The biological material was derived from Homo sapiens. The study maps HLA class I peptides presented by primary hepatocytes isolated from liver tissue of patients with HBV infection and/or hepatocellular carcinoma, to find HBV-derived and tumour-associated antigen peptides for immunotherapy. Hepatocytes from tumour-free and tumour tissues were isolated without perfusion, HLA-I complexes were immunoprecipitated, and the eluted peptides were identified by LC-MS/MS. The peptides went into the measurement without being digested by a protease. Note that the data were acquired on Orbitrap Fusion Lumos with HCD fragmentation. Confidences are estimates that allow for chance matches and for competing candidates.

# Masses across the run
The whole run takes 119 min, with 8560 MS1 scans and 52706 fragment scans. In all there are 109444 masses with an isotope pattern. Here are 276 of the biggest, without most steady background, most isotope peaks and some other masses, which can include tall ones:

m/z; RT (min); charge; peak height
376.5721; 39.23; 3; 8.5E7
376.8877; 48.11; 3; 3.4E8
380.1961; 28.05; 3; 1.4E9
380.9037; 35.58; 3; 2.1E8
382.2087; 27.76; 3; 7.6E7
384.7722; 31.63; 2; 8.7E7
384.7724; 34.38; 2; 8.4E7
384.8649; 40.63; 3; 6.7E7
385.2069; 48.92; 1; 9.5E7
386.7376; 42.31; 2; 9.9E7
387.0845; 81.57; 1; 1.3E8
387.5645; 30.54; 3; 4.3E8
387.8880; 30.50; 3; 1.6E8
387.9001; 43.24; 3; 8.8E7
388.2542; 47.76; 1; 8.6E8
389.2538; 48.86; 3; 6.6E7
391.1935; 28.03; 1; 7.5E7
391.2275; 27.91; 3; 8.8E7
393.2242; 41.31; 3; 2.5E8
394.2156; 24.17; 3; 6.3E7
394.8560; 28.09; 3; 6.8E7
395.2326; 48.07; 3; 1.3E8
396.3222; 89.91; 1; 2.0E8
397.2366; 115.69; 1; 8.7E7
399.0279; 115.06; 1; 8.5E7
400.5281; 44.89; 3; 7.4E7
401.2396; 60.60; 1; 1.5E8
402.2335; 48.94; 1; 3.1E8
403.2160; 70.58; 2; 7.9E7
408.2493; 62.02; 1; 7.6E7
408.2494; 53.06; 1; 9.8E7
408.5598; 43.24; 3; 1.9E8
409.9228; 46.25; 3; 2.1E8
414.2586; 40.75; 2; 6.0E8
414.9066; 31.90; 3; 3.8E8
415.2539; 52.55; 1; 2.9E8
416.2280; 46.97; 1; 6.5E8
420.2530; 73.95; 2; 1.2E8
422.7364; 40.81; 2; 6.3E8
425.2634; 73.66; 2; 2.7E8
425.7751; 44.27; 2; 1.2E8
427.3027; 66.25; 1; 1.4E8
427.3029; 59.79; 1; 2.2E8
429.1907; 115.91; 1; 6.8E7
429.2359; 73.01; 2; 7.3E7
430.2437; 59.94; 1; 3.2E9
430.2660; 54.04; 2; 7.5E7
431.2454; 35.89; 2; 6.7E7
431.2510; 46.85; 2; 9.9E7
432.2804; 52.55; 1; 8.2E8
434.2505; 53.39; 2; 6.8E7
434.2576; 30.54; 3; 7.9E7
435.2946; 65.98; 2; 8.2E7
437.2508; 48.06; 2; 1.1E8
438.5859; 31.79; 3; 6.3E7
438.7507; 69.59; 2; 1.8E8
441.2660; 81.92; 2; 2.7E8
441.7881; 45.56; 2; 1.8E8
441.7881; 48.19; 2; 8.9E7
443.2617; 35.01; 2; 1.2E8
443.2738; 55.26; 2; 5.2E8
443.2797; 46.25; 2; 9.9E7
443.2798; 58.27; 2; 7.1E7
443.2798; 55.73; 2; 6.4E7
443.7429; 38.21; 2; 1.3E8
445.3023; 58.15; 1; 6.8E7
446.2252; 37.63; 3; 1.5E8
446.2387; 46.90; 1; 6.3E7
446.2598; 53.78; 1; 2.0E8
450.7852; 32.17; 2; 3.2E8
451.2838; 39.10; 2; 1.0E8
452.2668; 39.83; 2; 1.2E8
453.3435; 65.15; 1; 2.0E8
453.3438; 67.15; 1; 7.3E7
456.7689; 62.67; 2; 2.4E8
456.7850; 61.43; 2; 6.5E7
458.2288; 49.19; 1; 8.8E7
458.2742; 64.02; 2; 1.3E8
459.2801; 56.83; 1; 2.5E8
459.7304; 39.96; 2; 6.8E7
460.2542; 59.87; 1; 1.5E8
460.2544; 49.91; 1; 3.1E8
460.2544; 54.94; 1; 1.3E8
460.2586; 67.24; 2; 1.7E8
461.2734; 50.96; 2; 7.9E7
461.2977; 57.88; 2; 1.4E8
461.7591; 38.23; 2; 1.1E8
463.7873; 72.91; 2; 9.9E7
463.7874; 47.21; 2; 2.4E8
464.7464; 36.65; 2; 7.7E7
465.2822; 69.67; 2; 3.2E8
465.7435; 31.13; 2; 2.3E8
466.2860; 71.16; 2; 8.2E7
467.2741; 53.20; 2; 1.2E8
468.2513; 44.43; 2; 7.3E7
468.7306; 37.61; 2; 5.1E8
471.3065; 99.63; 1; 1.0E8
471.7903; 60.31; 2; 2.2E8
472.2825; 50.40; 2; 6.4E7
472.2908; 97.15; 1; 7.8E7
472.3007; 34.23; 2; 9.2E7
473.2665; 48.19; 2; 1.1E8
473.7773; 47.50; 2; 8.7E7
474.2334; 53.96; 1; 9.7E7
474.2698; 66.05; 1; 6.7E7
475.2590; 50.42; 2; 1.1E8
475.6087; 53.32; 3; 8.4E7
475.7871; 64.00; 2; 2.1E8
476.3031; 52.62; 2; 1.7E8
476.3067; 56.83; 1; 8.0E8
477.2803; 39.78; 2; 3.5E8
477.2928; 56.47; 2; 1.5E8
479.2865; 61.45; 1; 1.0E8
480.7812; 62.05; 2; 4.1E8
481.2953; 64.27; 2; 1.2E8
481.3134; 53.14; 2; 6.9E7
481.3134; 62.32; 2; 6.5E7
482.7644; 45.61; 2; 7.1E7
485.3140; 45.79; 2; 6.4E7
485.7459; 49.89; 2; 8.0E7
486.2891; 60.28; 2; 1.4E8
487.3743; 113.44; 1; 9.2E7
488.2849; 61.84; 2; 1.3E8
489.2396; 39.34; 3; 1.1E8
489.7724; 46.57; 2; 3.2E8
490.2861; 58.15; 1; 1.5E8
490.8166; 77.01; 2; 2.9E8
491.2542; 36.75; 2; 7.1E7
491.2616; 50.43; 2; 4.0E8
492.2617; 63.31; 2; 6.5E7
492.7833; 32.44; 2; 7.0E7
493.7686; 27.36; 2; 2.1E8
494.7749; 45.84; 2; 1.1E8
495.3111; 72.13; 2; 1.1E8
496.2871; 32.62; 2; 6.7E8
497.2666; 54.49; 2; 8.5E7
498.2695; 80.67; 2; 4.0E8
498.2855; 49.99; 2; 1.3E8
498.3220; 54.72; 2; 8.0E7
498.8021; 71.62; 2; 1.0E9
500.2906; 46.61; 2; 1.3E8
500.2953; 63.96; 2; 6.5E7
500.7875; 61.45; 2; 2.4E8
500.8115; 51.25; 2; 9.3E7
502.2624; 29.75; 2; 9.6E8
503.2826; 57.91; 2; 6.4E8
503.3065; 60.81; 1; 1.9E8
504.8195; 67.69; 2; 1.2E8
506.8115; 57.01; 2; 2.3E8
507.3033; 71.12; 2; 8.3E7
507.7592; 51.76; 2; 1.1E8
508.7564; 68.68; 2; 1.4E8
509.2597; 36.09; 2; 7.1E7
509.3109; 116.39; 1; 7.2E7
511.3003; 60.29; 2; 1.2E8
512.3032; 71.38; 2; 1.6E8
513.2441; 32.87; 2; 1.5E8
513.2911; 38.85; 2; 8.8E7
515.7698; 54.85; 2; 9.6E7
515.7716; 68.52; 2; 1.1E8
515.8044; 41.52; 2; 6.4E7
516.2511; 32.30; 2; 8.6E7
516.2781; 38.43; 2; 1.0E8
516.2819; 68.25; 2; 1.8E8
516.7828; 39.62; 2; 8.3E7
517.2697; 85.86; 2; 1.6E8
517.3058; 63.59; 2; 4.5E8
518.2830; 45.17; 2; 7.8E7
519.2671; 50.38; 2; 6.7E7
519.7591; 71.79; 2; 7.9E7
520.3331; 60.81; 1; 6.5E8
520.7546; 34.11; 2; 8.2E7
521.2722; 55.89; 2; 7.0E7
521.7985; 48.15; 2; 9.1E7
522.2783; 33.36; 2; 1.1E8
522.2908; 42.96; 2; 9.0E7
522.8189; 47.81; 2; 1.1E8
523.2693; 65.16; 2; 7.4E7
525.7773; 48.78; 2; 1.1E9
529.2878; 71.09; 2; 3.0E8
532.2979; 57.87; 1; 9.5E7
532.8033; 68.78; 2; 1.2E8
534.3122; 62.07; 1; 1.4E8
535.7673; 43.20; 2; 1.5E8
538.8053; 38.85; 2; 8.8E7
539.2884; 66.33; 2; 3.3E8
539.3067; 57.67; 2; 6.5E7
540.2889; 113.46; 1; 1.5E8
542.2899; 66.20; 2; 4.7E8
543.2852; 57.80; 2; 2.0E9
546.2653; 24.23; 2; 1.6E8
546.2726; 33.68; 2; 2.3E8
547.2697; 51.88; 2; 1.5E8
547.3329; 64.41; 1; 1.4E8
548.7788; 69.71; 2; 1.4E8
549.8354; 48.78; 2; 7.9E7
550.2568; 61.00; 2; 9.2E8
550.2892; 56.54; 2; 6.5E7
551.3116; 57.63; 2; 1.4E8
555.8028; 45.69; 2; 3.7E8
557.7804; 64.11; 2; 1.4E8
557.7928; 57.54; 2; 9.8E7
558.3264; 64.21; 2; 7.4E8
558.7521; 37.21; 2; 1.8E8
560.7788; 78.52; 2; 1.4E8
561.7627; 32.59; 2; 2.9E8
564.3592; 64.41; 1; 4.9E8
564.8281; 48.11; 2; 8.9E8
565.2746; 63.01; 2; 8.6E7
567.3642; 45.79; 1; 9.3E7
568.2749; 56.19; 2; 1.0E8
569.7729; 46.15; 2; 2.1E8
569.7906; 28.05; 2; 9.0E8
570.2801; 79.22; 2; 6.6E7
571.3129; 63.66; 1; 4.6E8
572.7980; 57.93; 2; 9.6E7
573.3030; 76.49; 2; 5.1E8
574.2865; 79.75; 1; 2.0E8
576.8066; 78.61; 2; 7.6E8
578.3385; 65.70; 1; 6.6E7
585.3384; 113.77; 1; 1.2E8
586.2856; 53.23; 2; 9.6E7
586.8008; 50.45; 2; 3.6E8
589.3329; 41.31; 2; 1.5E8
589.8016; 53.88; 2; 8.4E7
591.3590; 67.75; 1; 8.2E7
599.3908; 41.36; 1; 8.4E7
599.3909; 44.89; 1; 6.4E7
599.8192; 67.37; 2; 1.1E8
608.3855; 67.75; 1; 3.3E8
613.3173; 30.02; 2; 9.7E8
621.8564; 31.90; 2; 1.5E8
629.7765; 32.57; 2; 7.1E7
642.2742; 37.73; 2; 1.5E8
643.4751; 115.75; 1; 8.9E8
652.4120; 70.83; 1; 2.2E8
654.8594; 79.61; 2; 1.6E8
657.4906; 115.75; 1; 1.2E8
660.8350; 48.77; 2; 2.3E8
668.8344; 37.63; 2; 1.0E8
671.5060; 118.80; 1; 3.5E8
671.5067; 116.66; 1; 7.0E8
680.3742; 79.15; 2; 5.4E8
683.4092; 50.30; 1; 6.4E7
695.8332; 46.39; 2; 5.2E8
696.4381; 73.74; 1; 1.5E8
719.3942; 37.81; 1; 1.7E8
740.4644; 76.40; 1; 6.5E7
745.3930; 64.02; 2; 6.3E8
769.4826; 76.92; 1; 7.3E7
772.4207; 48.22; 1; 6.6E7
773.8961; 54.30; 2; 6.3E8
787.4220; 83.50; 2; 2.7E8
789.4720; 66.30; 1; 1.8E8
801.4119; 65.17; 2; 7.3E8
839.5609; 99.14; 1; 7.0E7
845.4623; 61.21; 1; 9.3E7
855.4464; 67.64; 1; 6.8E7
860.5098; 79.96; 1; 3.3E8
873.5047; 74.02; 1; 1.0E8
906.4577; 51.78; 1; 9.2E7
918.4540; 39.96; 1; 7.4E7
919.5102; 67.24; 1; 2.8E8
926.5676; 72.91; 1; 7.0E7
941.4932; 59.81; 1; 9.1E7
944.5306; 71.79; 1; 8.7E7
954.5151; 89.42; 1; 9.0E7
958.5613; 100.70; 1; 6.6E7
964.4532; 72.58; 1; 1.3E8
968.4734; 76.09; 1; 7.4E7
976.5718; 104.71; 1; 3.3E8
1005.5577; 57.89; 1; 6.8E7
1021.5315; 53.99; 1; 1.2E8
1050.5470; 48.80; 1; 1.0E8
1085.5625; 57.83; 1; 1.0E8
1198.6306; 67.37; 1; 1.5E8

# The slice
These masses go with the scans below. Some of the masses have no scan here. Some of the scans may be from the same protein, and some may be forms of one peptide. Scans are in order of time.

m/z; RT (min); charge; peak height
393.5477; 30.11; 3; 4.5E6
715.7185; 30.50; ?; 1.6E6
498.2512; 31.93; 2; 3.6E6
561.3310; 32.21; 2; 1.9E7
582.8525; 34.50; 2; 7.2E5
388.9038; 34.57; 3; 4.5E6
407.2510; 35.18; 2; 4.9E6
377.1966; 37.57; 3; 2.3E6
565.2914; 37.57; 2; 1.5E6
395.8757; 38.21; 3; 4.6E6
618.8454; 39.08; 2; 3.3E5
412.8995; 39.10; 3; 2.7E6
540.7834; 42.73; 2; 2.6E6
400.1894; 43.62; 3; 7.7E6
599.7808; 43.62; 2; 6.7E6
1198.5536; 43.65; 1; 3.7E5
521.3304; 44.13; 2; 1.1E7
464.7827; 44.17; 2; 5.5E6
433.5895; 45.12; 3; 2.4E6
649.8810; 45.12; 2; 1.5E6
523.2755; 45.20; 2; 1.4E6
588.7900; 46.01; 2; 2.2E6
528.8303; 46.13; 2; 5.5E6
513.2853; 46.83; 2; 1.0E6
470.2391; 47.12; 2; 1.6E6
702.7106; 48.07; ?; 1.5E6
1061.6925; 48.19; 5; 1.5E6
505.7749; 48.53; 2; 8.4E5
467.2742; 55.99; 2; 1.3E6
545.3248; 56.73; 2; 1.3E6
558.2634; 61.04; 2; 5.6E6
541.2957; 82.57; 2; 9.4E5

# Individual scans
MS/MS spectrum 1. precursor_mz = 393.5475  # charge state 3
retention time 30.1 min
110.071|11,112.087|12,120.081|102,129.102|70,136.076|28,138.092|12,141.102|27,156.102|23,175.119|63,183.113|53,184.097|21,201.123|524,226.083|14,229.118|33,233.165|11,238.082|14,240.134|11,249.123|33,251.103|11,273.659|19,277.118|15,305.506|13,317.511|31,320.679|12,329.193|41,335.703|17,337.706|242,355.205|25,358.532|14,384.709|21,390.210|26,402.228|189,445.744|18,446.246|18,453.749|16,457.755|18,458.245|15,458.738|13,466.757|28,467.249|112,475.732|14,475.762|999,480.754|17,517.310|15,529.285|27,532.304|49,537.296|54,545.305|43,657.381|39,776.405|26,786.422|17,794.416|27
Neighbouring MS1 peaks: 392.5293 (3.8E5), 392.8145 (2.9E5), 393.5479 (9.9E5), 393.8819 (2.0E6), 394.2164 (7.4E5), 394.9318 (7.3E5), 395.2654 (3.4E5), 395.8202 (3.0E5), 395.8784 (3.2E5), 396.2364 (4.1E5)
Assignments:
y1 +R: 175.12
y3 +TN: 390.21
y4^2+ +R: 273.66
y5^2+ +K: 337.71
y6^2+ +E: 402.23
y7^2+ +F: 475.76
y7^3+: 317.51
y8^2+ +L: 532.30
y8^3+: 355.21
b2 +DL: 229.12
b7^2+: 445.74
y4-NH3: 529.29
y5-NH3: 657.38
y5-NH3^2+: 329.19
y6-NH3: 786.42
y7-H2O^2+: 466.76
y7-NH3^2+: 467.25
a2: 201.12
internal FE-CO: 249.12
internal FE: 277.12
immonium R-NH3: 112.09
immonium F: 120.08
b7^2+ iso1: 446.25
Candidates:
1) DLFEKRTNR (firm, 99%)
From: Histone-lysine N-methyltransferase 2C (KMT2C, Q8NEZ4)

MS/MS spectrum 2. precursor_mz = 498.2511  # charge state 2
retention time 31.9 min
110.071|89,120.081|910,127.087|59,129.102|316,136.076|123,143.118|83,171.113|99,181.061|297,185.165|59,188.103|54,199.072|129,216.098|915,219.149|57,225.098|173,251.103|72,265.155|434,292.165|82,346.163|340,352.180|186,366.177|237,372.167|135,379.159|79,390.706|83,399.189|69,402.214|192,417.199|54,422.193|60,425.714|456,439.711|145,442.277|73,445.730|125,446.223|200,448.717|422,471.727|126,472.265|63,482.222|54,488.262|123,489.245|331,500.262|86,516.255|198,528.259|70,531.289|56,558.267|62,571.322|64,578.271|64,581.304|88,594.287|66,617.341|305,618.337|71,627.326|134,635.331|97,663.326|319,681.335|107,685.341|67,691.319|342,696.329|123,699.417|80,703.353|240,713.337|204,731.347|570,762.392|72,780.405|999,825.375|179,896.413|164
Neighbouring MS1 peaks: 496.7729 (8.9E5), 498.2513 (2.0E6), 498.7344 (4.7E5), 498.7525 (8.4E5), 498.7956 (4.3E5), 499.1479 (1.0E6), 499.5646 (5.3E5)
Assignments:
y2 +FV: 265.16
y3 +H: 402.21
y4 +S: 489.25
y5 +K: 617.34
y6 +Y: 780.41
y6^2+: 390.71
b2 +SQ: 216.10
b3 +Y: 379.16
b5 +KS: 594.29
b6 +H: 731.35
b6^2+: 366.18
b7^2+ +F: 439.71
y6-H2O: 762.39
y7-H2O^2+: 445.73
y7-NH3^2+: 446.22
b2-NH3: 199.07
b6-H2O: 713.34
a2: 188.10
a6: 703.35
internal SH: 225.10
internal YK: 292.17
internal SHF: 372.17
internal KSHF: 500.26
internal YKSH: 516.26
immonium H: 110.07
immonium F: 120.08
immonium Y: 136.08
Candidates:
1) SQYKSHFV (firm, 99%)
From: ATP-dependent RNA helicase DDX42 (DDX42, Q86XP3)

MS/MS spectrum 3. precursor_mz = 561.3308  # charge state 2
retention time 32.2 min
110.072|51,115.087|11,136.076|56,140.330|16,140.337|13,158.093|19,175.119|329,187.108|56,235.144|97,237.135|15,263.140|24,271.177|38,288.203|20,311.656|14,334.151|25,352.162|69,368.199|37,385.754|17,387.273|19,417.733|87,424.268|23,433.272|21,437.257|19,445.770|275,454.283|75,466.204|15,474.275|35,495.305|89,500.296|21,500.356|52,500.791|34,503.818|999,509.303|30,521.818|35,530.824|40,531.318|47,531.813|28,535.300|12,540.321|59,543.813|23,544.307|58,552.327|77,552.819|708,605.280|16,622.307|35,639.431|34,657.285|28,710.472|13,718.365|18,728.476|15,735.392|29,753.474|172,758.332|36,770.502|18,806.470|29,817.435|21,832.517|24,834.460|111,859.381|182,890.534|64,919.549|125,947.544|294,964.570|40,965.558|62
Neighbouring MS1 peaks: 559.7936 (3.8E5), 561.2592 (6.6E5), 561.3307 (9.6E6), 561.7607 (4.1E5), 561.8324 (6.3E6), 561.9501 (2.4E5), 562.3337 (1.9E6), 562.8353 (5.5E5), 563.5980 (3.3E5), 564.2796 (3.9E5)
Assignments:
y1 +R: 175.12
y2 +I: 288.20
y3 +V: 387.27
y4 +I: 500.36
y6 +NR: 770.50
y6^2+: 385.75
y7^2+ +H: 454.28
y8^2+ +V: 503.82
b3 +DVH: 352.16
b4 +N: 466.20
b5 +R: 622.31
b5^2+: 311.66
b6 +I: 735.39
b6^2+: 368.20
b7 +V: 834.46
b7^2+: 417.73
b8 +I: 947.54
b8^2+: 474.28
y1-NH3: 158.09
y2-NH3: 271.18
y5-NH3: 639.43
y6-NH3: 753.47
y7-NH3: 890.53
y7-NH3^2+: 445.77
y8-NH3^2+: 495.31
b3-H2O: 334.15
b5-NH3: 605.28
b6-NH3: 718.37
b7-NH3: 817.44
a2: 187.11
a7: 806.47
a8: 919.55
precursor-H2O^2+: 552.33
precursor-NH3^2+: 552.82
internal VH: 237.14
immonium H: 110.07
Candidates:
1) DVHNRIVIR (firm, 99%)
From: Catenin beta-1 (CTNNB1, P35222)

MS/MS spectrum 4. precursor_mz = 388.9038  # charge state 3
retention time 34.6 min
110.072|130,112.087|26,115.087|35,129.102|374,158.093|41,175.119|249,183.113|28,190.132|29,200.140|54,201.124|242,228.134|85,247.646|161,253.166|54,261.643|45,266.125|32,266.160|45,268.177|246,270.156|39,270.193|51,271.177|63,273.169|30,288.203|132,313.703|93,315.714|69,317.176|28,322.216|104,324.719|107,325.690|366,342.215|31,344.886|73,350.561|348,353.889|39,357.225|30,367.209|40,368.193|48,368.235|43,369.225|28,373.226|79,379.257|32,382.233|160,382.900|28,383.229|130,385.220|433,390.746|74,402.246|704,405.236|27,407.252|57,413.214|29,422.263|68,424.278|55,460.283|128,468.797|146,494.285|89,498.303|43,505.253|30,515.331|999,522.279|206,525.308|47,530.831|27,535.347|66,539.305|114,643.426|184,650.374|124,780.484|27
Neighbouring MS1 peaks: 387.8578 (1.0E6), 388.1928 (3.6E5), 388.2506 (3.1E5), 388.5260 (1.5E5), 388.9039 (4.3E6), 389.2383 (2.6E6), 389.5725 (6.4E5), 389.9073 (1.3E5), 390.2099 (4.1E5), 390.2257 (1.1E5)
Assignments:
y1 +R: 175.12
y2 +L: 288.20
y3 +N: 402.25
y4 +L: 515.33
y5 +K: 643.43
y5^2+: 322.22
y6 +H: 780.48
y6^2+: 390.75
y7^2+ +R: 468.80
y8^3+ +L: 350.56
b3 +DLR: 385.22
b4 +H: 522.28
b4^2+: 261.64
b5 +K: 650.37
b5^2+: 325.69
b6^2+ +L: 382.23
y1-NH3: 158.09
y2-H2O: 270.19
y2-NH3: 271.18
y4-NH3: 498.30
y5-NH3^2+: 313.70
y7-NH3^2+: 460.28
b3-H2O: 367.21
b3-NH3: 368.19
b4-NH3: 505.25
b5-NH3^2+: 317.18
b6-H2O^2+: 373.23
a2: 201.12
a3: 357.23
a4: 494.29
precursor-H2O^3+: 382.90
precursor-NH3^3+: 383.23
internal LN-CO: 200.14
internal LN: 228.13
internal HK: 266.16
internal LRH: 407.25
internal RHK: 422.26
internal LRHK: 535.35
immonium H: 110.07
immonium R-NH3: 112.09
Candidates:
1) DLRHKLNLR (firm, 99%)
From: ATP-dependent RNA helicase DDX42 (DDX42, Q86XP3)

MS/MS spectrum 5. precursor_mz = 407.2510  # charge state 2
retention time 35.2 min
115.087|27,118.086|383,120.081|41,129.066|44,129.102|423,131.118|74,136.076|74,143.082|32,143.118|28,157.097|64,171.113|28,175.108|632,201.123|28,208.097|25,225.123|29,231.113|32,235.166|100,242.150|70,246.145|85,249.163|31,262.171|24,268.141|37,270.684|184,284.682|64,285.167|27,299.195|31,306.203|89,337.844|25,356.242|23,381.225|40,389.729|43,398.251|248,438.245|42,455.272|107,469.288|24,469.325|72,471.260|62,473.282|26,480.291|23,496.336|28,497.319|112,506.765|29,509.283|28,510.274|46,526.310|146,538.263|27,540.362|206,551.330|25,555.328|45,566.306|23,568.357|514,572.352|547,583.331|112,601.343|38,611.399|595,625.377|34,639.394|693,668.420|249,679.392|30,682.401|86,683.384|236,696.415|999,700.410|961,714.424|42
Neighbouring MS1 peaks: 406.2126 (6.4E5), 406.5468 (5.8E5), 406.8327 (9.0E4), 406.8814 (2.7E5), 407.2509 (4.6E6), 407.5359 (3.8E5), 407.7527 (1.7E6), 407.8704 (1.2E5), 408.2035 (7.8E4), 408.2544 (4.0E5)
Assignments:
y1 +V: 118.09
y2 +G: 175.11
y3 +A: 246.15
y6 +RVA: 572.35
y7 +Q: 700.41
b2 +IQ: 242.15
b3 +R: 398.25
b4 +V: 497.32
b4^2+: 249.16
b5 +A: 568.36
b5^2+: 284.68
b6 +A: 639.39
b7 +G: 696.42
y2-H2O: 157.10
y6-NH3: 555.33
y7-NH3: 683.38
b2-NH3: 225.12
b3-NH3: 381.23
b4-NH3: 480.29
b5-NH3: 551.33
b7-NH3: 679.39
a4: 469.33
a5: 540.36
a6: 611.40
a7: 668.42
internal AA-CO: 115.09
internal AG: 129.07
internal AA: 143.08
internal VA-CO: 143.12
internal VA: 171.11
internal QR: 285.17
internal QRVA: 455.27
Candidates:
1) IQRVAAGV (firm, 99%)
From: Catenin beta-1 (CTNNB1, P35222) (or a close relative)

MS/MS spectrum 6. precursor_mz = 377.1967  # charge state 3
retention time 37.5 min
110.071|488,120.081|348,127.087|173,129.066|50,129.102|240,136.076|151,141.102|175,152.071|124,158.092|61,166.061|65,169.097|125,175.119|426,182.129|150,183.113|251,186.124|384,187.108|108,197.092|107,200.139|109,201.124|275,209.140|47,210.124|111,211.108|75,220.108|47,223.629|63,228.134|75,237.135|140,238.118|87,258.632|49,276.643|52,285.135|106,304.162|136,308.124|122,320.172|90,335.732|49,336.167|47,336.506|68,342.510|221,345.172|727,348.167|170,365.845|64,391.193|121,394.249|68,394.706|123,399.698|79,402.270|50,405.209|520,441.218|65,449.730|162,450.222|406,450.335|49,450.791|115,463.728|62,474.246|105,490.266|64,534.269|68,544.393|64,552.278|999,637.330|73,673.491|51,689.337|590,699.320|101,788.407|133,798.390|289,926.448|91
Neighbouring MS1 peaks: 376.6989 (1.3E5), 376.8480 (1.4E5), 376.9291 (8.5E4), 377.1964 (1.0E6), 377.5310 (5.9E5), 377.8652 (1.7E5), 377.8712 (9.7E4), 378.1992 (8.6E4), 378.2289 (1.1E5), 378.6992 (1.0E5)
Assignments:
y1 +R: 175.12
y2 +E: 304.16
y3 +T: 405.21
y4 +F: 552.28
y4^2+: 276.64
y5 +H: 689.34
y5^2+: 345.17
y6 +V: 788.41
y6^2+: 394.71
y1-NH3: 158.09
y4-H2O: 534.27
y5-H2O^2+: 336.17
y7-H2O^2+: 449.73
y7-NH3^2+: 450.22
b2-NH3: 197.09
a2: 186.12
internal VQ-CO: 200.14
internal VH-CO: 209.14
internal VQ: 228.13
internal VH: 237.14
internal HF: 285.14
immonium H: 110.07
immonium F: 120.08
Candidates:
1) NVQVHFTER (firm, 99%)
From: Calcyclin-binding protein (CACYBP, Q9HB71)

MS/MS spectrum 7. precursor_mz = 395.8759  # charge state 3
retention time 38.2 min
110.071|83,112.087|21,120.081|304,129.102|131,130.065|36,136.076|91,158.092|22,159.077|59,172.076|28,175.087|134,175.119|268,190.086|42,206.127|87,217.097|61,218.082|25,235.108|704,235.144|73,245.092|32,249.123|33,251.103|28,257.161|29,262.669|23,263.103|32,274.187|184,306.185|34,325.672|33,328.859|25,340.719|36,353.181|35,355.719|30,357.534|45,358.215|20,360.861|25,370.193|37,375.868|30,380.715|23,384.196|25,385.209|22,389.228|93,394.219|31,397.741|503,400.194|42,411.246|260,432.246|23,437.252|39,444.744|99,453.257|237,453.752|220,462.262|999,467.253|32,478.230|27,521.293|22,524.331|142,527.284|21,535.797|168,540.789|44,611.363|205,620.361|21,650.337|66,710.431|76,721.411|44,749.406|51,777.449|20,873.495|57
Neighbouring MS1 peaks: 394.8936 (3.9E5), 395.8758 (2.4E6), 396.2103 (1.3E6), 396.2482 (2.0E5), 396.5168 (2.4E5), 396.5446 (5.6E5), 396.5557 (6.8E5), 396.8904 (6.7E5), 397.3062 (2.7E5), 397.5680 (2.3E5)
Assignments:
y1 +R: 175.12
y2 +V: 274.19
y3 +H: 411.25
y3^2+: 206.13
y4 +L: 524.33
y4^2+: 262.67
y5^2+ +R: 340.72
y6^2+ +N: 397.74
y7^2+ +E: 462.26
y8^2+ +F: 535.80
y8^3+: 357.53
b2 +DF: 263.10
y1-NH3: 158.09
y2-NH3: 257.16
y3-NH3: 394.22
y6-NH3: 777.45
y6-NH3^2+: 389.23
y7-H2O^2+: 453.26
y7-NH3^2+: 453.75
y8-NH3^2+: 527.28
b2-H2O: 245.09
a2: 235.11
internal ENR: 400.19
internal NRLH: 521.29
immonium H: 110.07
immonium R-NH3: 112.09
immonium F: 120.08
Candidates:
1) DFENRLHVR (firm, 99%)
From: Tetratricopeptide repeat protein 39C (TTC39C, Q8N584)

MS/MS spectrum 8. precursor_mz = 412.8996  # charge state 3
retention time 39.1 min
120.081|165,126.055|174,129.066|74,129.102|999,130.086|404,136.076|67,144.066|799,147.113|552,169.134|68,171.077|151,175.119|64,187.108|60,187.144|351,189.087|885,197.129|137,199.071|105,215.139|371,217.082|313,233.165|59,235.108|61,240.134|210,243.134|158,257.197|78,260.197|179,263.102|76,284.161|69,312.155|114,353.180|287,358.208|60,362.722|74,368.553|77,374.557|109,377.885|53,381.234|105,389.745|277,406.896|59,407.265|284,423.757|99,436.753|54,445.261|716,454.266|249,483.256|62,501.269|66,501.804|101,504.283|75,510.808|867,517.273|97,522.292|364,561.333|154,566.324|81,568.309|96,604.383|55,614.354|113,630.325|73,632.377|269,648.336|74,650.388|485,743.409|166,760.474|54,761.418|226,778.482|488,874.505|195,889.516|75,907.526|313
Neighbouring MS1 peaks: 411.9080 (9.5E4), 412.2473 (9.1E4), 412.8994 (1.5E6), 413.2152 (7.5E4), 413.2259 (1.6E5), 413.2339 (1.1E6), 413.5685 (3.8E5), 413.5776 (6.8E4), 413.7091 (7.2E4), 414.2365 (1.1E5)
Assignments:
y1 +K: 147.11
y2 +L: 260.20
y3 +F: 407.27
y4 +D: 522.29
y5 +K: 650.39
y6 +K: 778.48
y6^2+: 389.75
y7 +E: 907.53
y7^2+: 454.27
y8^2+ +L: 510.81
y9^2+ +T: 561.33
y9^3+: 374.56
b2 +DT: 217.08
y1-H2O: 129.10
y1-NH3: 130.09
y4-H2O: 504.28
y5-H2O: 632.38
y6-H2O: 760.47
y6-NH3^2+: 381.23
y7-H2O: 889.52
y7-H2O^2+: 445.26
y8-H2O^2+: 501.80
b2-H2O: 199.07
b3-H2O: 312.16
a2: 189.09
precursor-H2O^3+: 406.90
internal TL-CO: 187.14
internal TL-H2O: 197.13
internal TL: 215.14
internal DF-CO: 235.11
internal LE: 243.13
internal KK: 257.20
internal DF: 263.10
internal EKKD: 501.27
immonium F: 120.08
Candidates:
1) DTLEKKDFLK (firm, 99%)
From: Sideroflexin-3 (SFXN3, Q9BWM7)

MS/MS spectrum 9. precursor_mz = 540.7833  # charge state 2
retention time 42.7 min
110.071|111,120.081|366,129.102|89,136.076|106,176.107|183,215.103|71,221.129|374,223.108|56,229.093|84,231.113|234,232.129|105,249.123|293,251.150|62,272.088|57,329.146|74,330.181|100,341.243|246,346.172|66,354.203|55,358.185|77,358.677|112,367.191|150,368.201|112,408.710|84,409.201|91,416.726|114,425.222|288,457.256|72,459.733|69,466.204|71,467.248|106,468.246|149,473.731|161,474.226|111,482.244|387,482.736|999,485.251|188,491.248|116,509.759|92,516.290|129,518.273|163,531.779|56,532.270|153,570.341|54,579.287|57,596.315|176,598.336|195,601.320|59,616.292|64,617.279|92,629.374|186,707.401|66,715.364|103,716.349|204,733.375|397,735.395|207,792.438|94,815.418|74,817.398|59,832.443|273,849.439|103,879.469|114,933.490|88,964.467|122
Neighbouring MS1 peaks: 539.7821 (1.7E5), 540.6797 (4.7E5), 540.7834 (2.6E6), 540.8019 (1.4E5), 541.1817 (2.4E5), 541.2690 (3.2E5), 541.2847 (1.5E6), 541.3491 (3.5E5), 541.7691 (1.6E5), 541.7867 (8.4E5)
Assignments:
y2 +NV: 232.13
y3 +N: 346.17
y5 +IH: 596.32
y6 +H: 733.38
y6^2+: 367.19
y7 +V: 832.44
y7^2+: 416.73
y8 +T: 933.49
y8^2+: 467.25
b2 +FT: 249.12
b4 +VH: 485.25
b5 +I: 598.34
b6 +H: 735.40
b6^2+: 368.20
b7 +N: 849.44
b7^2+: 425.22
b8^2+ +N: 482.24
y2-NH3: 215.10
y3-NH3: 329.15
y4-NH3: 466.20
y5-NH3: 579.29
y6-NH3: 716.35
y6-NH3^2+: 358.68
y7-NH3: 815.42
b2-H2O: 231.11
b3-H2O: 330.18
b8-NH3^2+: 473.73
a2: 221.13
a4: 457.26
a5: 570.34
a6: 707.40
precursor-H2O^2+: 531.78
precursor-NH3^2+: 532.27
internal NN: 229.09
internal HI: 251.15
immonium H: 110.07
immonium F: 120.08
Candidates:
1) FTVHIHNNV (firm, 99%)
From: Caspase-10 (CASP10, Q92851)

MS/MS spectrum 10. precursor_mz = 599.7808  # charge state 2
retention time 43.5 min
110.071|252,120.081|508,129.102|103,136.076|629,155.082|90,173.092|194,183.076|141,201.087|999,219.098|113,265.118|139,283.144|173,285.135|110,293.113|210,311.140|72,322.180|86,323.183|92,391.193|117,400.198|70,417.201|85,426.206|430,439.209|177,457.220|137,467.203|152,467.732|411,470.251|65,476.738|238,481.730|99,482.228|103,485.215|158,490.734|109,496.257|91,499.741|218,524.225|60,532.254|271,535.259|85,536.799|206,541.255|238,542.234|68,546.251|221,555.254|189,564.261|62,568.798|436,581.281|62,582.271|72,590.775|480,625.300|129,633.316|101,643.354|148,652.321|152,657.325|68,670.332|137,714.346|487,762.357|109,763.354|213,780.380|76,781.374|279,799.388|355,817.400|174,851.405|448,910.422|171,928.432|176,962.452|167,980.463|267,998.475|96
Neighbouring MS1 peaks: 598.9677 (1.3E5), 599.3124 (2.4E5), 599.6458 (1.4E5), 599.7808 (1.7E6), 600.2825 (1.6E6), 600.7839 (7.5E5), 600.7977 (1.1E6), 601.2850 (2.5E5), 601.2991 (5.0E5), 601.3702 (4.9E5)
Assignments:
y2 +EA: 219.10
y5 +KFY: 657.33
y6 +G: 714.35
y7 +H: 851.41
y7^2+: 426.21
y8 +F: 998.48
y8^2+: 499.74
y9^2+ +A: 535.26
b2 +EA: 201.09
b4 +FH: 485.22
b5 +G: 542.23
b6 +K: 670.33
b7 +F: 817.40
b8 +Y: 980.46
b8^2+: 490.73
b9^2+ +E: 555.25
y7-H2O^2+: 417.20
b2-H2O: 183.08
b4-H2O: 467.20
b5-H2O: 524.23
b6-H2O: 652.32
b7-H2O: 799.39
b7-H2O^2+: 400.20
b8-H2O: 962.45
b8-H2O^2+: 481.73
b9-H2O^2+: 546.25
a2: 173.09
a4: 457.22
precursor-H2O^2+: 590.78
internal YE-CO: 265.12
internal FY-CO: 283.14
internal FH: 285.14
internal YE: 293.11
internal FY: 311.14
internal HGK: 323.18
internal FHGK: 470.25
internal GKFY: 496.26
immonium H: 110.07
immonium F: 120.08
immonium Y: 136.08
b8-H2O^2+ iso1: 482.23
Candidates:
1) EAFHGKFYEA (firm, 99%)
From: Protein flightless-1 homolog (FLII, Q13045)

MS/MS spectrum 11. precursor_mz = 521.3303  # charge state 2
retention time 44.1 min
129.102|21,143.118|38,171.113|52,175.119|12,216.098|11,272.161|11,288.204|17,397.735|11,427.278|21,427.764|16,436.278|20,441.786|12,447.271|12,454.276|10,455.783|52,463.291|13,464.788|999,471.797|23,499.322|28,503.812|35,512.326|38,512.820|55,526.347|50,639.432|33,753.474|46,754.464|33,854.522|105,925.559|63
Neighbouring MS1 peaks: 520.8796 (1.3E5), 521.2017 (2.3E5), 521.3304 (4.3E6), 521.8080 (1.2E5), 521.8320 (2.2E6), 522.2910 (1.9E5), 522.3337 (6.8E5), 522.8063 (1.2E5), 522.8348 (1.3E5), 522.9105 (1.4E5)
Assignments:
y2 +RL: 288.20
y7^2+: 436.28
y8^2+ +A: 471.80
b2 +VA: 171.11
b3 +T: 272.16
b7: 754.46
b8^2+ +R: 455.78
y3-NH3: 427.28
y4-NH3: 526.35
y5-NH3: 639.43
y6-NH3: 753.47
y7-NH3: 854.52
y7-NH3^2+: 427.76
y8-NH3: 925.56
b8-NH3^2+: 447.27
a2: 143.12
precursor-H2O^2+: 512.33
precursor-NH3^2+: 512.82
Candidates:
1) VATNLVRRL (firm, 99%)
From: Lysophosphatidylserine lipase ABHD12 (ABHD12, Q8N2K0)

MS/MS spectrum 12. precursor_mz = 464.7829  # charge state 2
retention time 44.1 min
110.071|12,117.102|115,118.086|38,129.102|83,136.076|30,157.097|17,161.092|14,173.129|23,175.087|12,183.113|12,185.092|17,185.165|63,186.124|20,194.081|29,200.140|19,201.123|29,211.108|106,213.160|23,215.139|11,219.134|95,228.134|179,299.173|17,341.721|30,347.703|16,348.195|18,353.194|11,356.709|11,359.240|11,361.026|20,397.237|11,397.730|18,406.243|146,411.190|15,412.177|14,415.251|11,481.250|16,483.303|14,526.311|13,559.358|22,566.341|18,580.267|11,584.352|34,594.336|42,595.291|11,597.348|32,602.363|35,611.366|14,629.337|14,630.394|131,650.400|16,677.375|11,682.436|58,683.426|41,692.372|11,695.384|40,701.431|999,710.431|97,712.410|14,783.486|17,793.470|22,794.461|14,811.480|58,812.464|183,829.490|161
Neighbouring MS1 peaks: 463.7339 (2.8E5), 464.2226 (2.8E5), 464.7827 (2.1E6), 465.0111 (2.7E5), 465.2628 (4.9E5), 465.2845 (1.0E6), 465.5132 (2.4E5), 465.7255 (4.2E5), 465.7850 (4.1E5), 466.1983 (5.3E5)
Assignments:
y1 +V: 118.09
y2 +T: 219.13
y5 +RAL: 559.36
y6 +A: 630.39
y7 +A: 701.43
y8 +Q: 829.49
y8^2+: 415.25
b2 +VQ: 228.13
b3 +A: 299.17
b5 +AR: 526.31
b6 +A: 597.35
b7 +L: 710.43
b8 +T: 811.48
b8^2+: 406.24
y2-H2O: 201.12
y7-H2O: 683.43
y8-NH3: 812.46
b2-NH3: 211.11
b8-H2O: 793.47
b8-H2O^2+: 397.24
b8-NH3^2+: 397.73
a2: 200.14
a7: 682.44
a8: 783.49
internal LT: 215.14
Candidates:
1) VQAARALTV (firm, 99%)
From: Claudin-5 (CLDN5, O00501)

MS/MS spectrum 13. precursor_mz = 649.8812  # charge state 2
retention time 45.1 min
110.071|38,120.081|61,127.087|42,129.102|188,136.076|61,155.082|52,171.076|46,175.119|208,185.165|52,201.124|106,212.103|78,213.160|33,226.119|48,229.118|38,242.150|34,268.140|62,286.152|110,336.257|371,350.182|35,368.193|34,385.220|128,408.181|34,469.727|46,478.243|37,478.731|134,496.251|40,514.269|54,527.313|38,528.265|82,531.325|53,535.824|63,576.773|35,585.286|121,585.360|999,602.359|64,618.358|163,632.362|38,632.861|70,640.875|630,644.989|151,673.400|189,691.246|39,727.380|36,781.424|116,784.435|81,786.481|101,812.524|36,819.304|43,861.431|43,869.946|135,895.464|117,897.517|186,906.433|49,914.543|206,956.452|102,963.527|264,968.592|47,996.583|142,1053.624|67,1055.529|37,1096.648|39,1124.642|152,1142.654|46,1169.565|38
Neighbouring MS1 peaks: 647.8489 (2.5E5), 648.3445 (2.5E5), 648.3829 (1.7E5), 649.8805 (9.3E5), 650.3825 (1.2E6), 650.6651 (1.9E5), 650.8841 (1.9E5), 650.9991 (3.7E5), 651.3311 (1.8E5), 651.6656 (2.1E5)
Assignments:
y1 +R: 175.12
y5: 602.36
y6 +A: 673.40
y7 +I: 786.48
y8 +Q: 914.54
y9^2+ +R: 535.82
y10^2+ +V: 585.36
b2 +EV: 229.12
b3 +R: 385.22
b7: 784.44
b8 +I: 897.52
b9 +V: 996.58
b10 +Q: 1124.64
y2-NH3: 286.15
y9-NH3: 1053.62
y9-NH3^2+: 527.31
b3-NH3: 368.19
b4-NH3: 496.25
a2: 201.12
a9: 968.59
a10: 1096.65
precursor-H2O^2+: 640.88
internal IV-CO: 185.17
internal IV: 213.16
internal QI: 242.15
Candidates:
1) EVRQIASIVQR (firm, 99%)
From: Histone-lysine N-methyltransferase 2C (KMT2C, Q8NEZ4)

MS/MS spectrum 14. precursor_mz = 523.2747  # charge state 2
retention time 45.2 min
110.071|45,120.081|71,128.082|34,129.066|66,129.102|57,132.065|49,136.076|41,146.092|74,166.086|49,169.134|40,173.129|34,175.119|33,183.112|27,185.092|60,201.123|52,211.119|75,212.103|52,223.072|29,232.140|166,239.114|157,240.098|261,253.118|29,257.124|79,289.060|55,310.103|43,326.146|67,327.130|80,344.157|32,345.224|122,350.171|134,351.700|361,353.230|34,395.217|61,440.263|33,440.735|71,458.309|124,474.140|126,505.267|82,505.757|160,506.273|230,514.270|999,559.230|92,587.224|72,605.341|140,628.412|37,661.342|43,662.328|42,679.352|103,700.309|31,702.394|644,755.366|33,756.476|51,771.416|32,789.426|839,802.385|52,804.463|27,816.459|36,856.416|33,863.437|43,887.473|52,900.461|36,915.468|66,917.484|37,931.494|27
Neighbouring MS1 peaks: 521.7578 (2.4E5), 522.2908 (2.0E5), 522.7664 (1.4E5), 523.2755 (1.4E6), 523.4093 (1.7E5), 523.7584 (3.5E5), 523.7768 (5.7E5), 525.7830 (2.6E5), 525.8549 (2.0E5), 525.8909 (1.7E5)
Assignments:
y1 +F: 166.09
y2 +S: 253.12
y3 +P: 350.17
y4 +R: 506.27
y5 +V: 605.34
y6 +P: 702.39
y6^2+: 351.70
y7 +S: 789.43
y7^2+: 395.22
y8 +Q: 917.48
b2 +QQ: 257.12
b3 +S: 344.16
b8^2+: 440.74
y7-H2O: 771.42
y8-NH3: 900.46
b2-H2O: 239.11
b2-NH3: 240.10
b3-H2O: 326.15
b3-NH3: 327.13
b6-NH3: 679.35
b8-NH3: 863.44
precursor-H2O^2+: 514.27
internal SP: 185.09
internal PVR: 353.23
internal SPVR: 440.26
immonium F: 120.08
Candidates:
1) QQSPVRPSF (firm, 99%)
From: Histone-lysine N-methyltransferase 2C (KMT2C, Q8NEZ4)

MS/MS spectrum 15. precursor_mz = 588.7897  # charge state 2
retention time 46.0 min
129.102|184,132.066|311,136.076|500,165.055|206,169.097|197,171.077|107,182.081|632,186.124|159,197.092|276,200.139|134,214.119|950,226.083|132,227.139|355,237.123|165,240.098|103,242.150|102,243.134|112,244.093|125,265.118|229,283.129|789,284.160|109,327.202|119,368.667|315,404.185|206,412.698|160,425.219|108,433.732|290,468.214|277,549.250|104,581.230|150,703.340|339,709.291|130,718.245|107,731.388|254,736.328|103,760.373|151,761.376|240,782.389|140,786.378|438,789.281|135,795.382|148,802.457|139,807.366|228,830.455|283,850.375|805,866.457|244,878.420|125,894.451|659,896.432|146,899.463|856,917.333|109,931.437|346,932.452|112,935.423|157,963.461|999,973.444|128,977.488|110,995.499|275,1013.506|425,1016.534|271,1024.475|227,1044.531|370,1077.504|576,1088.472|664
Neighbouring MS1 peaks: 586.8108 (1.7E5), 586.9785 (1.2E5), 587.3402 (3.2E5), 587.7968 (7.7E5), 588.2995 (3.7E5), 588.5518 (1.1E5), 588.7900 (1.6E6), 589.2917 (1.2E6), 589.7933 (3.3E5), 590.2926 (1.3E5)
Assignments:
y1 +Y: 182.08
y2 +T: 283.13
y5 +RTY: 703.34
y6 +M[Oxidation]: 850.38
y7 +I: 963.46
y8 +N: 1077.50
b2 +VN: 214.12
b3 +I: 327.20
b6 +M[Oxidation]RT: 731.39
b7 +Y: 894.45
b8 +T: 995.50
y2-H2O: 265.12
y6-CH4SO: 786.38
y7-CH4SO: 899.46
y8-CH4SO: 1013.51
b2-NH3: 197.09
b7-CH4SO: 830.46
b8-H2O: 977.49
a2: 186.12
a7: 866.46
immonium Y: 136.08
Candidates:
1) VNIM[Oxidation]RTYTY (firm, 99%)
From: Catenin beta-1 (CTNNB1, P35222)

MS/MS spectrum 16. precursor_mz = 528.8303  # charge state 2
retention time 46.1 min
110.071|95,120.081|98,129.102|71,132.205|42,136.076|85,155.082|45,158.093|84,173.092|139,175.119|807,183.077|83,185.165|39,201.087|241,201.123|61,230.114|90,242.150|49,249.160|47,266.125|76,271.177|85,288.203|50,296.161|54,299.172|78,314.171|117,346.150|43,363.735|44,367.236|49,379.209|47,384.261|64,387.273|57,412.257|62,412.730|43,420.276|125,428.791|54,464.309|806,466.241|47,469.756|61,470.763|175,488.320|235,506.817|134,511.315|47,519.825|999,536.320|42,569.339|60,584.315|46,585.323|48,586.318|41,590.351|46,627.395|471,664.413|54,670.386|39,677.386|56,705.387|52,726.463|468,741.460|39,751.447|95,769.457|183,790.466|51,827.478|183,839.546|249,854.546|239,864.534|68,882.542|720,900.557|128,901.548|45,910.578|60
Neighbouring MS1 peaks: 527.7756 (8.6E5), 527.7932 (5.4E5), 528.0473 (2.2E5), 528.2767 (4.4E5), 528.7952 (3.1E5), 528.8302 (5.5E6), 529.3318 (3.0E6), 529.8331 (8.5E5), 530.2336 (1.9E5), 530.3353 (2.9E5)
Assignments:
y1 +R: 175.12
y2 +L: 288.20
y3 +V: 387.27
y4 +T: 488.32
y7^2+ +LVR: 428.79
y8^2+ +A: 464.31
b2 +EA: 201.09
b3 +L: 314.17
b5 +VR: 569.34
b6 +T: 670.39
b7 +V: 769.46
b8 +L: 882.54
y1-NH3: 158.09
y2-NH3: 271.18
y5-NH3: 627.40
y6-NH3: 726.46
y6-NH3^2+: 363.74
y7-NH3: 839.55
y7-NH3^2+: 420.28
y8-NH3: 910.58
b2-H2O: 183.08
b3-H2O: 296.16
b7-H2O: 751.45
b8-H2O: 864.53
a2: 173.09
a7: 741.46
a8: 854.55
precursor-H2O^2+: 519.83
internal TV: 201.12
Candidates:
1) EALVRTVLR (firm, 99%)
From: Catenin beta-1 (CTNNB1, P35222)

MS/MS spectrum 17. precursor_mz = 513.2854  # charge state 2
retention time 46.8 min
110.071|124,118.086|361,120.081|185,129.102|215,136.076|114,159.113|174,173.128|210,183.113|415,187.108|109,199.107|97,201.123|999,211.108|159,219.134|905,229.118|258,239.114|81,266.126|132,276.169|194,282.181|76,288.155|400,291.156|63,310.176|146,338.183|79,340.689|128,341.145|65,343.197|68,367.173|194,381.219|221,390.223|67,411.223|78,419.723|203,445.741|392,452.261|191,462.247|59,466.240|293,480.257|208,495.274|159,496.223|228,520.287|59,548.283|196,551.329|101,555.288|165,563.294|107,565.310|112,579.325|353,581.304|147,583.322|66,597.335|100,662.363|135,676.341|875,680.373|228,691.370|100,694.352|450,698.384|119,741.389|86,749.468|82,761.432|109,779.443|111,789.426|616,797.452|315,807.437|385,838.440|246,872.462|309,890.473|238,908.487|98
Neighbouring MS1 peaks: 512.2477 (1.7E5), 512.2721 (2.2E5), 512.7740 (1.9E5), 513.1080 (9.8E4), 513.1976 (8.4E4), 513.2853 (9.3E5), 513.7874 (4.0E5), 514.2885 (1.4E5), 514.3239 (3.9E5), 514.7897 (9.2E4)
Assignments:
y1 +V: 118.09
y2 +T: 219.13
y5 +HQI: 597.34
y6 +T: 698.38
y7 +V: 797.45
b2 +EV: 229.12
b6: 694.35
b7 +I: 807.44
b8 +T: 908.49
y5-H2O: 579.33
y6-H2O: 680.37
y6-H2O^2+: 340.69
y7-H2O: 779.44
y7-H2O^2+: 390.22
b2-H2O: 211.11
b3-H2O: 310.18
b4-H2O: 411.22
b5-H2O: 548.28
b6-H2O: 676.34
b7-H2O: 789.43
b8-H2O: 890.47
b8-H2O^2+: 445.74
a2: 201.12
internal TH: 239.11
internal HQ: 266.13
internal VTH: 338.18
internal QIT: 343.20
internal THQ: 367.17
internal VTHQ: 466.24
internal THQI: 480.26
immonium H: 110.07
Candidates:
1) EVVTHQITV (firm, 99%)
From: Histone-lysine N-methyltransferase 2C (KMT2C, Q8NEZ4)

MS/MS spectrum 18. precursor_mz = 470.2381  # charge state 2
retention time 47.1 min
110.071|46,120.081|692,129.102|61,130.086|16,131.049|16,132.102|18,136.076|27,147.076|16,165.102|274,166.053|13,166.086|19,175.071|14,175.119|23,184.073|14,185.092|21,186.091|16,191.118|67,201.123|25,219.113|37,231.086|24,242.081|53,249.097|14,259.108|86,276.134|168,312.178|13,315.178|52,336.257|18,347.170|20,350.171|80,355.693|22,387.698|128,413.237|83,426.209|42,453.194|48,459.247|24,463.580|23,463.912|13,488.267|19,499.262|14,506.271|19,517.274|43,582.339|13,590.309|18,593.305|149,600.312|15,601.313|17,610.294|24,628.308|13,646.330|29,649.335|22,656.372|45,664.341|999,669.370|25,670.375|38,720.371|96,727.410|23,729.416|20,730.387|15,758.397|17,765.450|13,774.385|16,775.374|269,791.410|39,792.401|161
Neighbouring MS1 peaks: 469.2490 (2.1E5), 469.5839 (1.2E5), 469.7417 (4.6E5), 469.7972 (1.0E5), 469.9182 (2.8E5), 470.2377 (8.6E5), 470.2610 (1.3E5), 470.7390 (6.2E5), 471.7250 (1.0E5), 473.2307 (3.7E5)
Assignments:
y1 +F: 166.09
y3 +PS: 350.17
y4 +R: 506.27
y5 +S: 593.31
y6 +A: 664.34
y7 +Q: 792.40
b2 +FQ: 276.13
b3 +A: 347.17
b5 +SR: 590.31
b7 +PS: 774.39
b7^2+: 387.70
y4-H2O: 488.27
y6-H2O: 646.33
y7-NH3: 775.37
b2-NH3: 259.11
internal PS: 185.09
internal ASR: 315.18
immonium F: 120.08
Candidates:
1) FQASRPSF (firm, 99%)
From: Phosphorylase b kinase regulatory subunit alpha, skeletal muscle isoform (PHKA1, P46020)
Another precursor seems to contribute: NVRETHSLFFR, 3+, precursor 469.25. Ions: y1 175.12, b4 499.26, y4 582.34, b5 600.31, y5 669.37

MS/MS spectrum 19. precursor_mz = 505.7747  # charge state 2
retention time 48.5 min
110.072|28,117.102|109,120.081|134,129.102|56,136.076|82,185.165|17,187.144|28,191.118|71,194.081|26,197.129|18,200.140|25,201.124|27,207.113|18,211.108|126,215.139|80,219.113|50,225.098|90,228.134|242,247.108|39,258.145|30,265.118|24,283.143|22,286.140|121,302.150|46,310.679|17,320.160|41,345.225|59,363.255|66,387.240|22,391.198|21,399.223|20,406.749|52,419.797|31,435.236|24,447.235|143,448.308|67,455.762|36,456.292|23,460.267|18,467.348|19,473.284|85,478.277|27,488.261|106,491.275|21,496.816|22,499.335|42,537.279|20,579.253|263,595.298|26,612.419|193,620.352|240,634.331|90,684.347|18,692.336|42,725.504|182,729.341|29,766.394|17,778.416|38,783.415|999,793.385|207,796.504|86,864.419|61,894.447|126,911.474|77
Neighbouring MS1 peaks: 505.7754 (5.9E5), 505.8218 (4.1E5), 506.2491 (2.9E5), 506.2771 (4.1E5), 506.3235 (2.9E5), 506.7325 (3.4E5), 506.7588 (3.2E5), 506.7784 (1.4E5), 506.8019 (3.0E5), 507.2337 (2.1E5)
Assignments:
y3 +RAV: 345.23
y4 +Q: 473.28
y5 +F: 620.35
y5^2+: 310.68
y6 +Y: 783.42
y7 +Q: 911.47
b2 +VQ: 228.13
b3 +Y: 391.20
b7^2+: 447.24
y6-NH3: 766.39
y7-NH3: 894.45
b2-NH3: 211.11
a2: 200.14
internal YFQR: 595.30
immonium F: 120.08
immonium Y: 136.08
Candidates:
1) VQYFQRAV (firm, 99%)
From: Tetratricopeptide repeat protein 39C (TTC39C, Q8N584)

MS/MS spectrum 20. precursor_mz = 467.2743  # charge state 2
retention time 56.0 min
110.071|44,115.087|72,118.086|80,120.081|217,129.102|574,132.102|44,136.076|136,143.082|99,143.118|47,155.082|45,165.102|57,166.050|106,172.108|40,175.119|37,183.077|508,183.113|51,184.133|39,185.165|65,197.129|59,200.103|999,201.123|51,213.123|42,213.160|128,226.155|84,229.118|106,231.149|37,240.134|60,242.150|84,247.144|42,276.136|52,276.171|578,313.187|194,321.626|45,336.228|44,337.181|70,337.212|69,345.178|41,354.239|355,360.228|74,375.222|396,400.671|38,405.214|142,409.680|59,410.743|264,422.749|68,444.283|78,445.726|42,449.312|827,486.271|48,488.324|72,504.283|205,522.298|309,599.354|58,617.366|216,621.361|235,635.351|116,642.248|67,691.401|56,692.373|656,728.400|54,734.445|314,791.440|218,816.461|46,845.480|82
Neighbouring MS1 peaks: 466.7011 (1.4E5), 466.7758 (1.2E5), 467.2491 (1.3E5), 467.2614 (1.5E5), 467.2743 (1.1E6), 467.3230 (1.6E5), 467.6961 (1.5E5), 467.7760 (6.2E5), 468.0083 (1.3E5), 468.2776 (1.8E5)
Assignments:
y1 +V: 118.09
y3 +KE: 375.22
y5 +VF: 621.36
y6 +I: 734.45
b2 +AQ: 200.10
b3 +I: 313.19
b7: 816.46
y2-H2O: 229.12
y4-H2O: 504.28
y7-NH3: 845.48
y7-H2O^2+: 422.75
b2-NH3: 183.08
a2: 172.11
internal IVF: 360.23
internal FKE: 405.21
internal IVFK: 488.32
immonium F: 120.08
Candidates:
1) AQIVFKEV (firm, 99%)
From: Tetratricopeptide repeat protein 39C (TTC39C, Q8N584)

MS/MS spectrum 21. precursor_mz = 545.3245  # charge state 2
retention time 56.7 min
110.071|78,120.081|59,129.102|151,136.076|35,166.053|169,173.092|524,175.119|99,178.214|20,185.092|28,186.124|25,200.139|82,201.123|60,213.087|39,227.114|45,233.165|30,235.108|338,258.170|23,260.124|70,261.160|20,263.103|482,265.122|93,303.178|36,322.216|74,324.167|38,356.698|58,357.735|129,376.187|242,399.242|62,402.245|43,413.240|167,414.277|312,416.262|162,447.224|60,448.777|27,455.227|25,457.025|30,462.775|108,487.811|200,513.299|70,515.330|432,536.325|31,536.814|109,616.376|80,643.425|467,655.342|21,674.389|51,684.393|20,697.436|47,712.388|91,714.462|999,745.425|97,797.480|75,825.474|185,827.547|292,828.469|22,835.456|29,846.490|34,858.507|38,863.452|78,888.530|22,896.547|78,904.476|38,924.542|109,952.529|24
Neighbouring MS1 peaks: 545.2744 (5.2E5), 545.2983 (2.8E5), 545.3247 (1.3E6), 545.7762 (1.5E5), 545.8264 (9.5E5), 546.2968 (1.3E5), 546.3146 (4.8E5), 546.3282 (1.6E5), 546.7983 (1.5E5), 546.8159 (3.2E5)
Assignments:
y1 +R: 175.12
y2 +Q: 303.18
y3 +I: 416.26
y4 +V: 515.33
y4^2+: 258.17
y5 +K: 643.43
y5^2+: 322.22
y6 +A: 714.46
y6^2+: 357.74
y7 +I: 827.55
y7^2+: 414.28
y8^2+ +F: 487.81
b2 +DF: 263.10
b3 +I: 376.19
b4 +A: 447.22
b6 +KV: 674.39
y6-NH3: 697.44
a2: 235.11
precursor-NH3^2+: 536.81
internal AK: 200.14
internal FI-CO: 233.17
internal FI: 261.16
immonium F: 120.08
Candidates:
1) DFIAKVIQR (firm, 99%)
From: Collagen alpha-3(VI) chain (COL6A3, P12111)
Another precursor seems to contribute: ETLETIINR, 2+, precursor 544.80. Ions: y3 402.25, y5 616.38, y6 745.43, y7 858.51

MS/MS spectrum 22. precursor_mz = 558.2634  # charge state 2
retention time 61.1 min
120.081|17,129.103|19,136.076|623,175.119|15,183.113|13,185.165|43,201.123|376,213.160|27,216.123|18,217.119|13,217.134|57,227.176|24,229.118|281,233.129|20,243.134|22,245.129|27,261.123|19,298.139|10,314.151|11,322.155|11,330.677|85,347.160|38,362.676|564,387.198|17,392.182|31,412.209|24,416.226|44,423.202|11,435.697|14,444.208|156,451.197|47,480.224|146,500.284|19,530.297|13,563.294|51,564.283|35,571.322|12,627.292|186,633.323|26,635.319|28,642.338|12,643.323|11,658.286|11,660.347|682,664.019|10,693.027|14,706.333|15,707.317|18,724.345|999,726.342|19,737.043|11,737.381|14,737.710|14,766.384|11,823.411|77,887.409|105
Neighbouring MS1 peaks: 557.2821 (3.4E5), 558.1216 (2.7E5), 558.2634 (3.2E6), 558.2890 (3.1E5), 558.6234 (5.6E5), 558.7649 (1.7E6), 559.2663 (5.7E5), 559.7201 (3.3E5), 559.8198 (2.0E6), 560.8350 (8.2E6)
Assignments:
y1 +R: 175.12
y2 +M[Oxidation]: 322.16
y3 +T: 423.20
y4 +G: 480.22
y5 +F: 627.29
y5^2+: 314.15
y6 +P: 724.35
y6^2+: 362.68
y7 +Y: 887.41
y7^2+: 444.21
b2 +DL: 229.12
b3 +Y: 392.18
y4-CH4SO: 416.23
y5-CH4SO: 563.29
y6-CH4SO: 660.35
y6-H2O: 706.33
y6-NH3: 707.32
y6-CH4SO^2+: 330.68
y7-CH4SO: 823.41
y7-CH4SO^2+: 412.21
y7-NH3^2+: 435.70
a2: 201.12
internal PF-CO: 217.13
internal YP-CO: 233.13
internal PF: 245.13
internal YP: 261.12
immonium F: 120.08
immonium Y: 136.08
Candidates:
1) DLYPFGTM[Oxidation]R (firm, 99%)
From: Probable ATP-dependent RNA helicase DDX17 (DDX17, Q92841)

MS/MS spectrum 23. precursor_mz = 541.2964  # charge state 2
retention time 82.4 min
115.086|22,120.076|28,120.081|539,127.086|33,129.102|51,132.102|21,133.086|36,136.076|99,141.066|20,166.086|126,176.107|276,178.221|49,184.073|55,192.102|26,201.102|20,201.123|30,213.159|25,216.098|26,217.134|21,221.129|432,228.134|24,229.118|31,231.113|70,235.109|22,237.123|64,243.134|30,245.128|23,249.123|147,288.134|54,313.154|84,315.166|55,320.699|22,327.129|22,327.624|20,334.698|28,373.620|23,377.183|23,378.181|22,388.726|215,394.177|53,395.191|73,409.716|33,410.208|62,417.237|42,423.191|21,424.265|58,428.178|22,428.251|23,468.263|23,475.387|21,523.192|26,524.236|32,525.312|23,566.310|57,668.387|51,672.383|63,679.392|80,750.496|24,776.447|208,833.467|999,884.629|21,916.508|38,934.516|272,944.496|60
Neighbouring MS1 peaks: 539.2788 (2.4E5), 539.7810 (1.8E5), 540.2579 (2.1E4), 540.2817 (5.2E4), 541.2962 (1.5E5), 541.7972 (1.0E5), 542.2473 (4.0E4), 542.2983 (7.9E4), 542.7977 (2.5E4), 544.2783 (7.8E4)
Assignments:
y1 +F: 166.09
y2 +F: 313.15
y3 +P: 410.21
y4 +R: 566.31
y5 +L: 679.39
y6 +P: 776.45
y6^2+: 388.73
y7 +G: 833.47
y7^2+: 417.24
y8 +T: 934.52
b2 +FT: 249.12
b6: 672.38
b8 +PF: 916.51
b2-H2O: 231.11
b3-H2O: 288.13
a2: 221.13
internal PF-CO: 217.13
internal PF: 245.13
internal GPLR: 424.27
immonium F: 120.08
Candidates:
1) FTGPLRPFF (firm, 99%)
From: E3 ubiquitin-protein ligase TRIM21 (TRIM21, P19474)

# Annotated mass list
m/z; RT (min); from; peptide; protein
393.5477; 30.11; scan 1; DLFEKRTNR; KMT2C
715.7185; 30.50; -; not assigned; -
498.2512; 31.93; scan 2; SQYKSHFV; DDX42
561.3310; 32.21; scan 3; DVHNRIVIR; CTNNB1
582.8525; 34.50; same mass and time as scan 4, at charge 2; DLRHKLNLR; DDX42
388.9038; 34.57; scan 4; DLRHKLNLR; DDX42
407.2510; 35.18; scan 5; IQRVAAGV; CTNNB1 (or a close relative)
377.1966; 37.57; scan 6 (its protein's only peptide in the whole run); NVQVHFTER; CACYBP (rests on one peptide)
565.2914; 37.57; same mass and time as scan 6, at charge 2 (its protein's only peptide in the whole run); NVQVHFTER; CACYBP (rests on one peptide)
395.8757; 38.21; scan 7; DFENRLHVR; TTC39C
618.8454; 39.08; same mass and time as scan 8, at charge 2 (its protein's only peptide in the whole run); DTLEKKDFLK; SFXN3 (rests on one peptide)
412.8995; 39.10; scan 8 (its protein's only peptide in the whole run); DTLEKKDFLK; SFXN3 (rests on one peptide)
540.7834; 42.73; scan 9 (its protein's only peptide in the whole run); FTVHIHNNV; CASP10 (rests on one peptide)
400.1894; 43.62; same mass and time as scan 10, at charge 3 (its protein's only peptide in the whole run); EAFHGKFYEA; FLII (rests on one peptide)
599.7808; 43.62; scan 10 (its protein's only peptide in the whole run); EAFHGKFYEA; FLII (rests on one peptide)
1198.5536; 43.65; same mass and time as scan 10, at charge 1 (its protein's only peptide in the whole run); EAFHGKFYEA; FLII (rests on one peptide)
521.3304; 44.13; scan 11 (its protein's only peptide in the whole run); VATNLVRRL; ABHD12 (rests on one peptide)
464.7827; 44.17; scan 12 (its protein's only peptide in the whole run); VQAARALTV; CLDN5 (rests on one peptide)
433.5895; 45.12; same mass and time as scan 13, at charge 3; EVRQIASIVQR; KMT2C
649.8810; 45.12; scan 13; EVRQIASIVQR; KMT2C
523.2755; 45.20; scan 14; QQSPVRPSF; KMT2C
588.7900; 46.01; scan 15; VNIM[Oxidation]RTYTY; CTNNB1
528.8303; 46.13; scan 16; EALVRTVLR; CTNNB1
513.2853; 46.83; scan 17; EVVTHQITV; KMT2C
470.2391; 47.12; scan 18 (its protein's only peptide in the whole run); FQASRPSF; PHKA1 (rests on one peptide)
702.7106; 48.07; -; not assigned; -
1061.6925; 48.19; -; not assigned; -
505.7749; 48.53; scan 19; VQYFQRAV; TTC39C
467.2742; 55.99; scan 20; AQIVFKEV; TTC39C
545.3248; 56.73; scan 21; DFIAKVIQR; COL6A3
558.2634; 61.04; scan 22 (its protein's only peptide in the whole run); DLYPFGTM[Oxidation]R; DDX17 (rests on one peptide)
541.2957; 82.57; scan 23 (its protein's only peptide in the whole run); FTGPLRPFF; TRIM21 (rests on one peptide)

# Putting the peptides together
- Scans 1, 13, 14 and 17: 4 peptides of Histone-lysine N-methyltransferase 2C (KMT2C, Q8NEZ4). These scans cover residues 654-662, 2876-2884, 3545-3553 and 4531-4541 of its 4911 residues.
- Scans 2 and 4: 2 peptides of ATP-dependent RNA helicase DDX42 (DDX42, Q86XP3). These scans cover residues 234-242 and 705-712 of its 938 residues.
- Scans 3, 5, 15 and 16: 4 peptides of Catenin beta-1 (CTNNB1, P35222). These scans cover residues 325-333, 445-453, 583-591 and 610-617 of its 781 residues. 1 of the peptides could also come from a close relative.
- Scans 7, 19 and 20: 3 peptides of Tetratricopeptide repeat protein 39C (TTC39C, Q8N584). These scans cover residues 407-414, 505-512 and 561-569 of its 583 residues.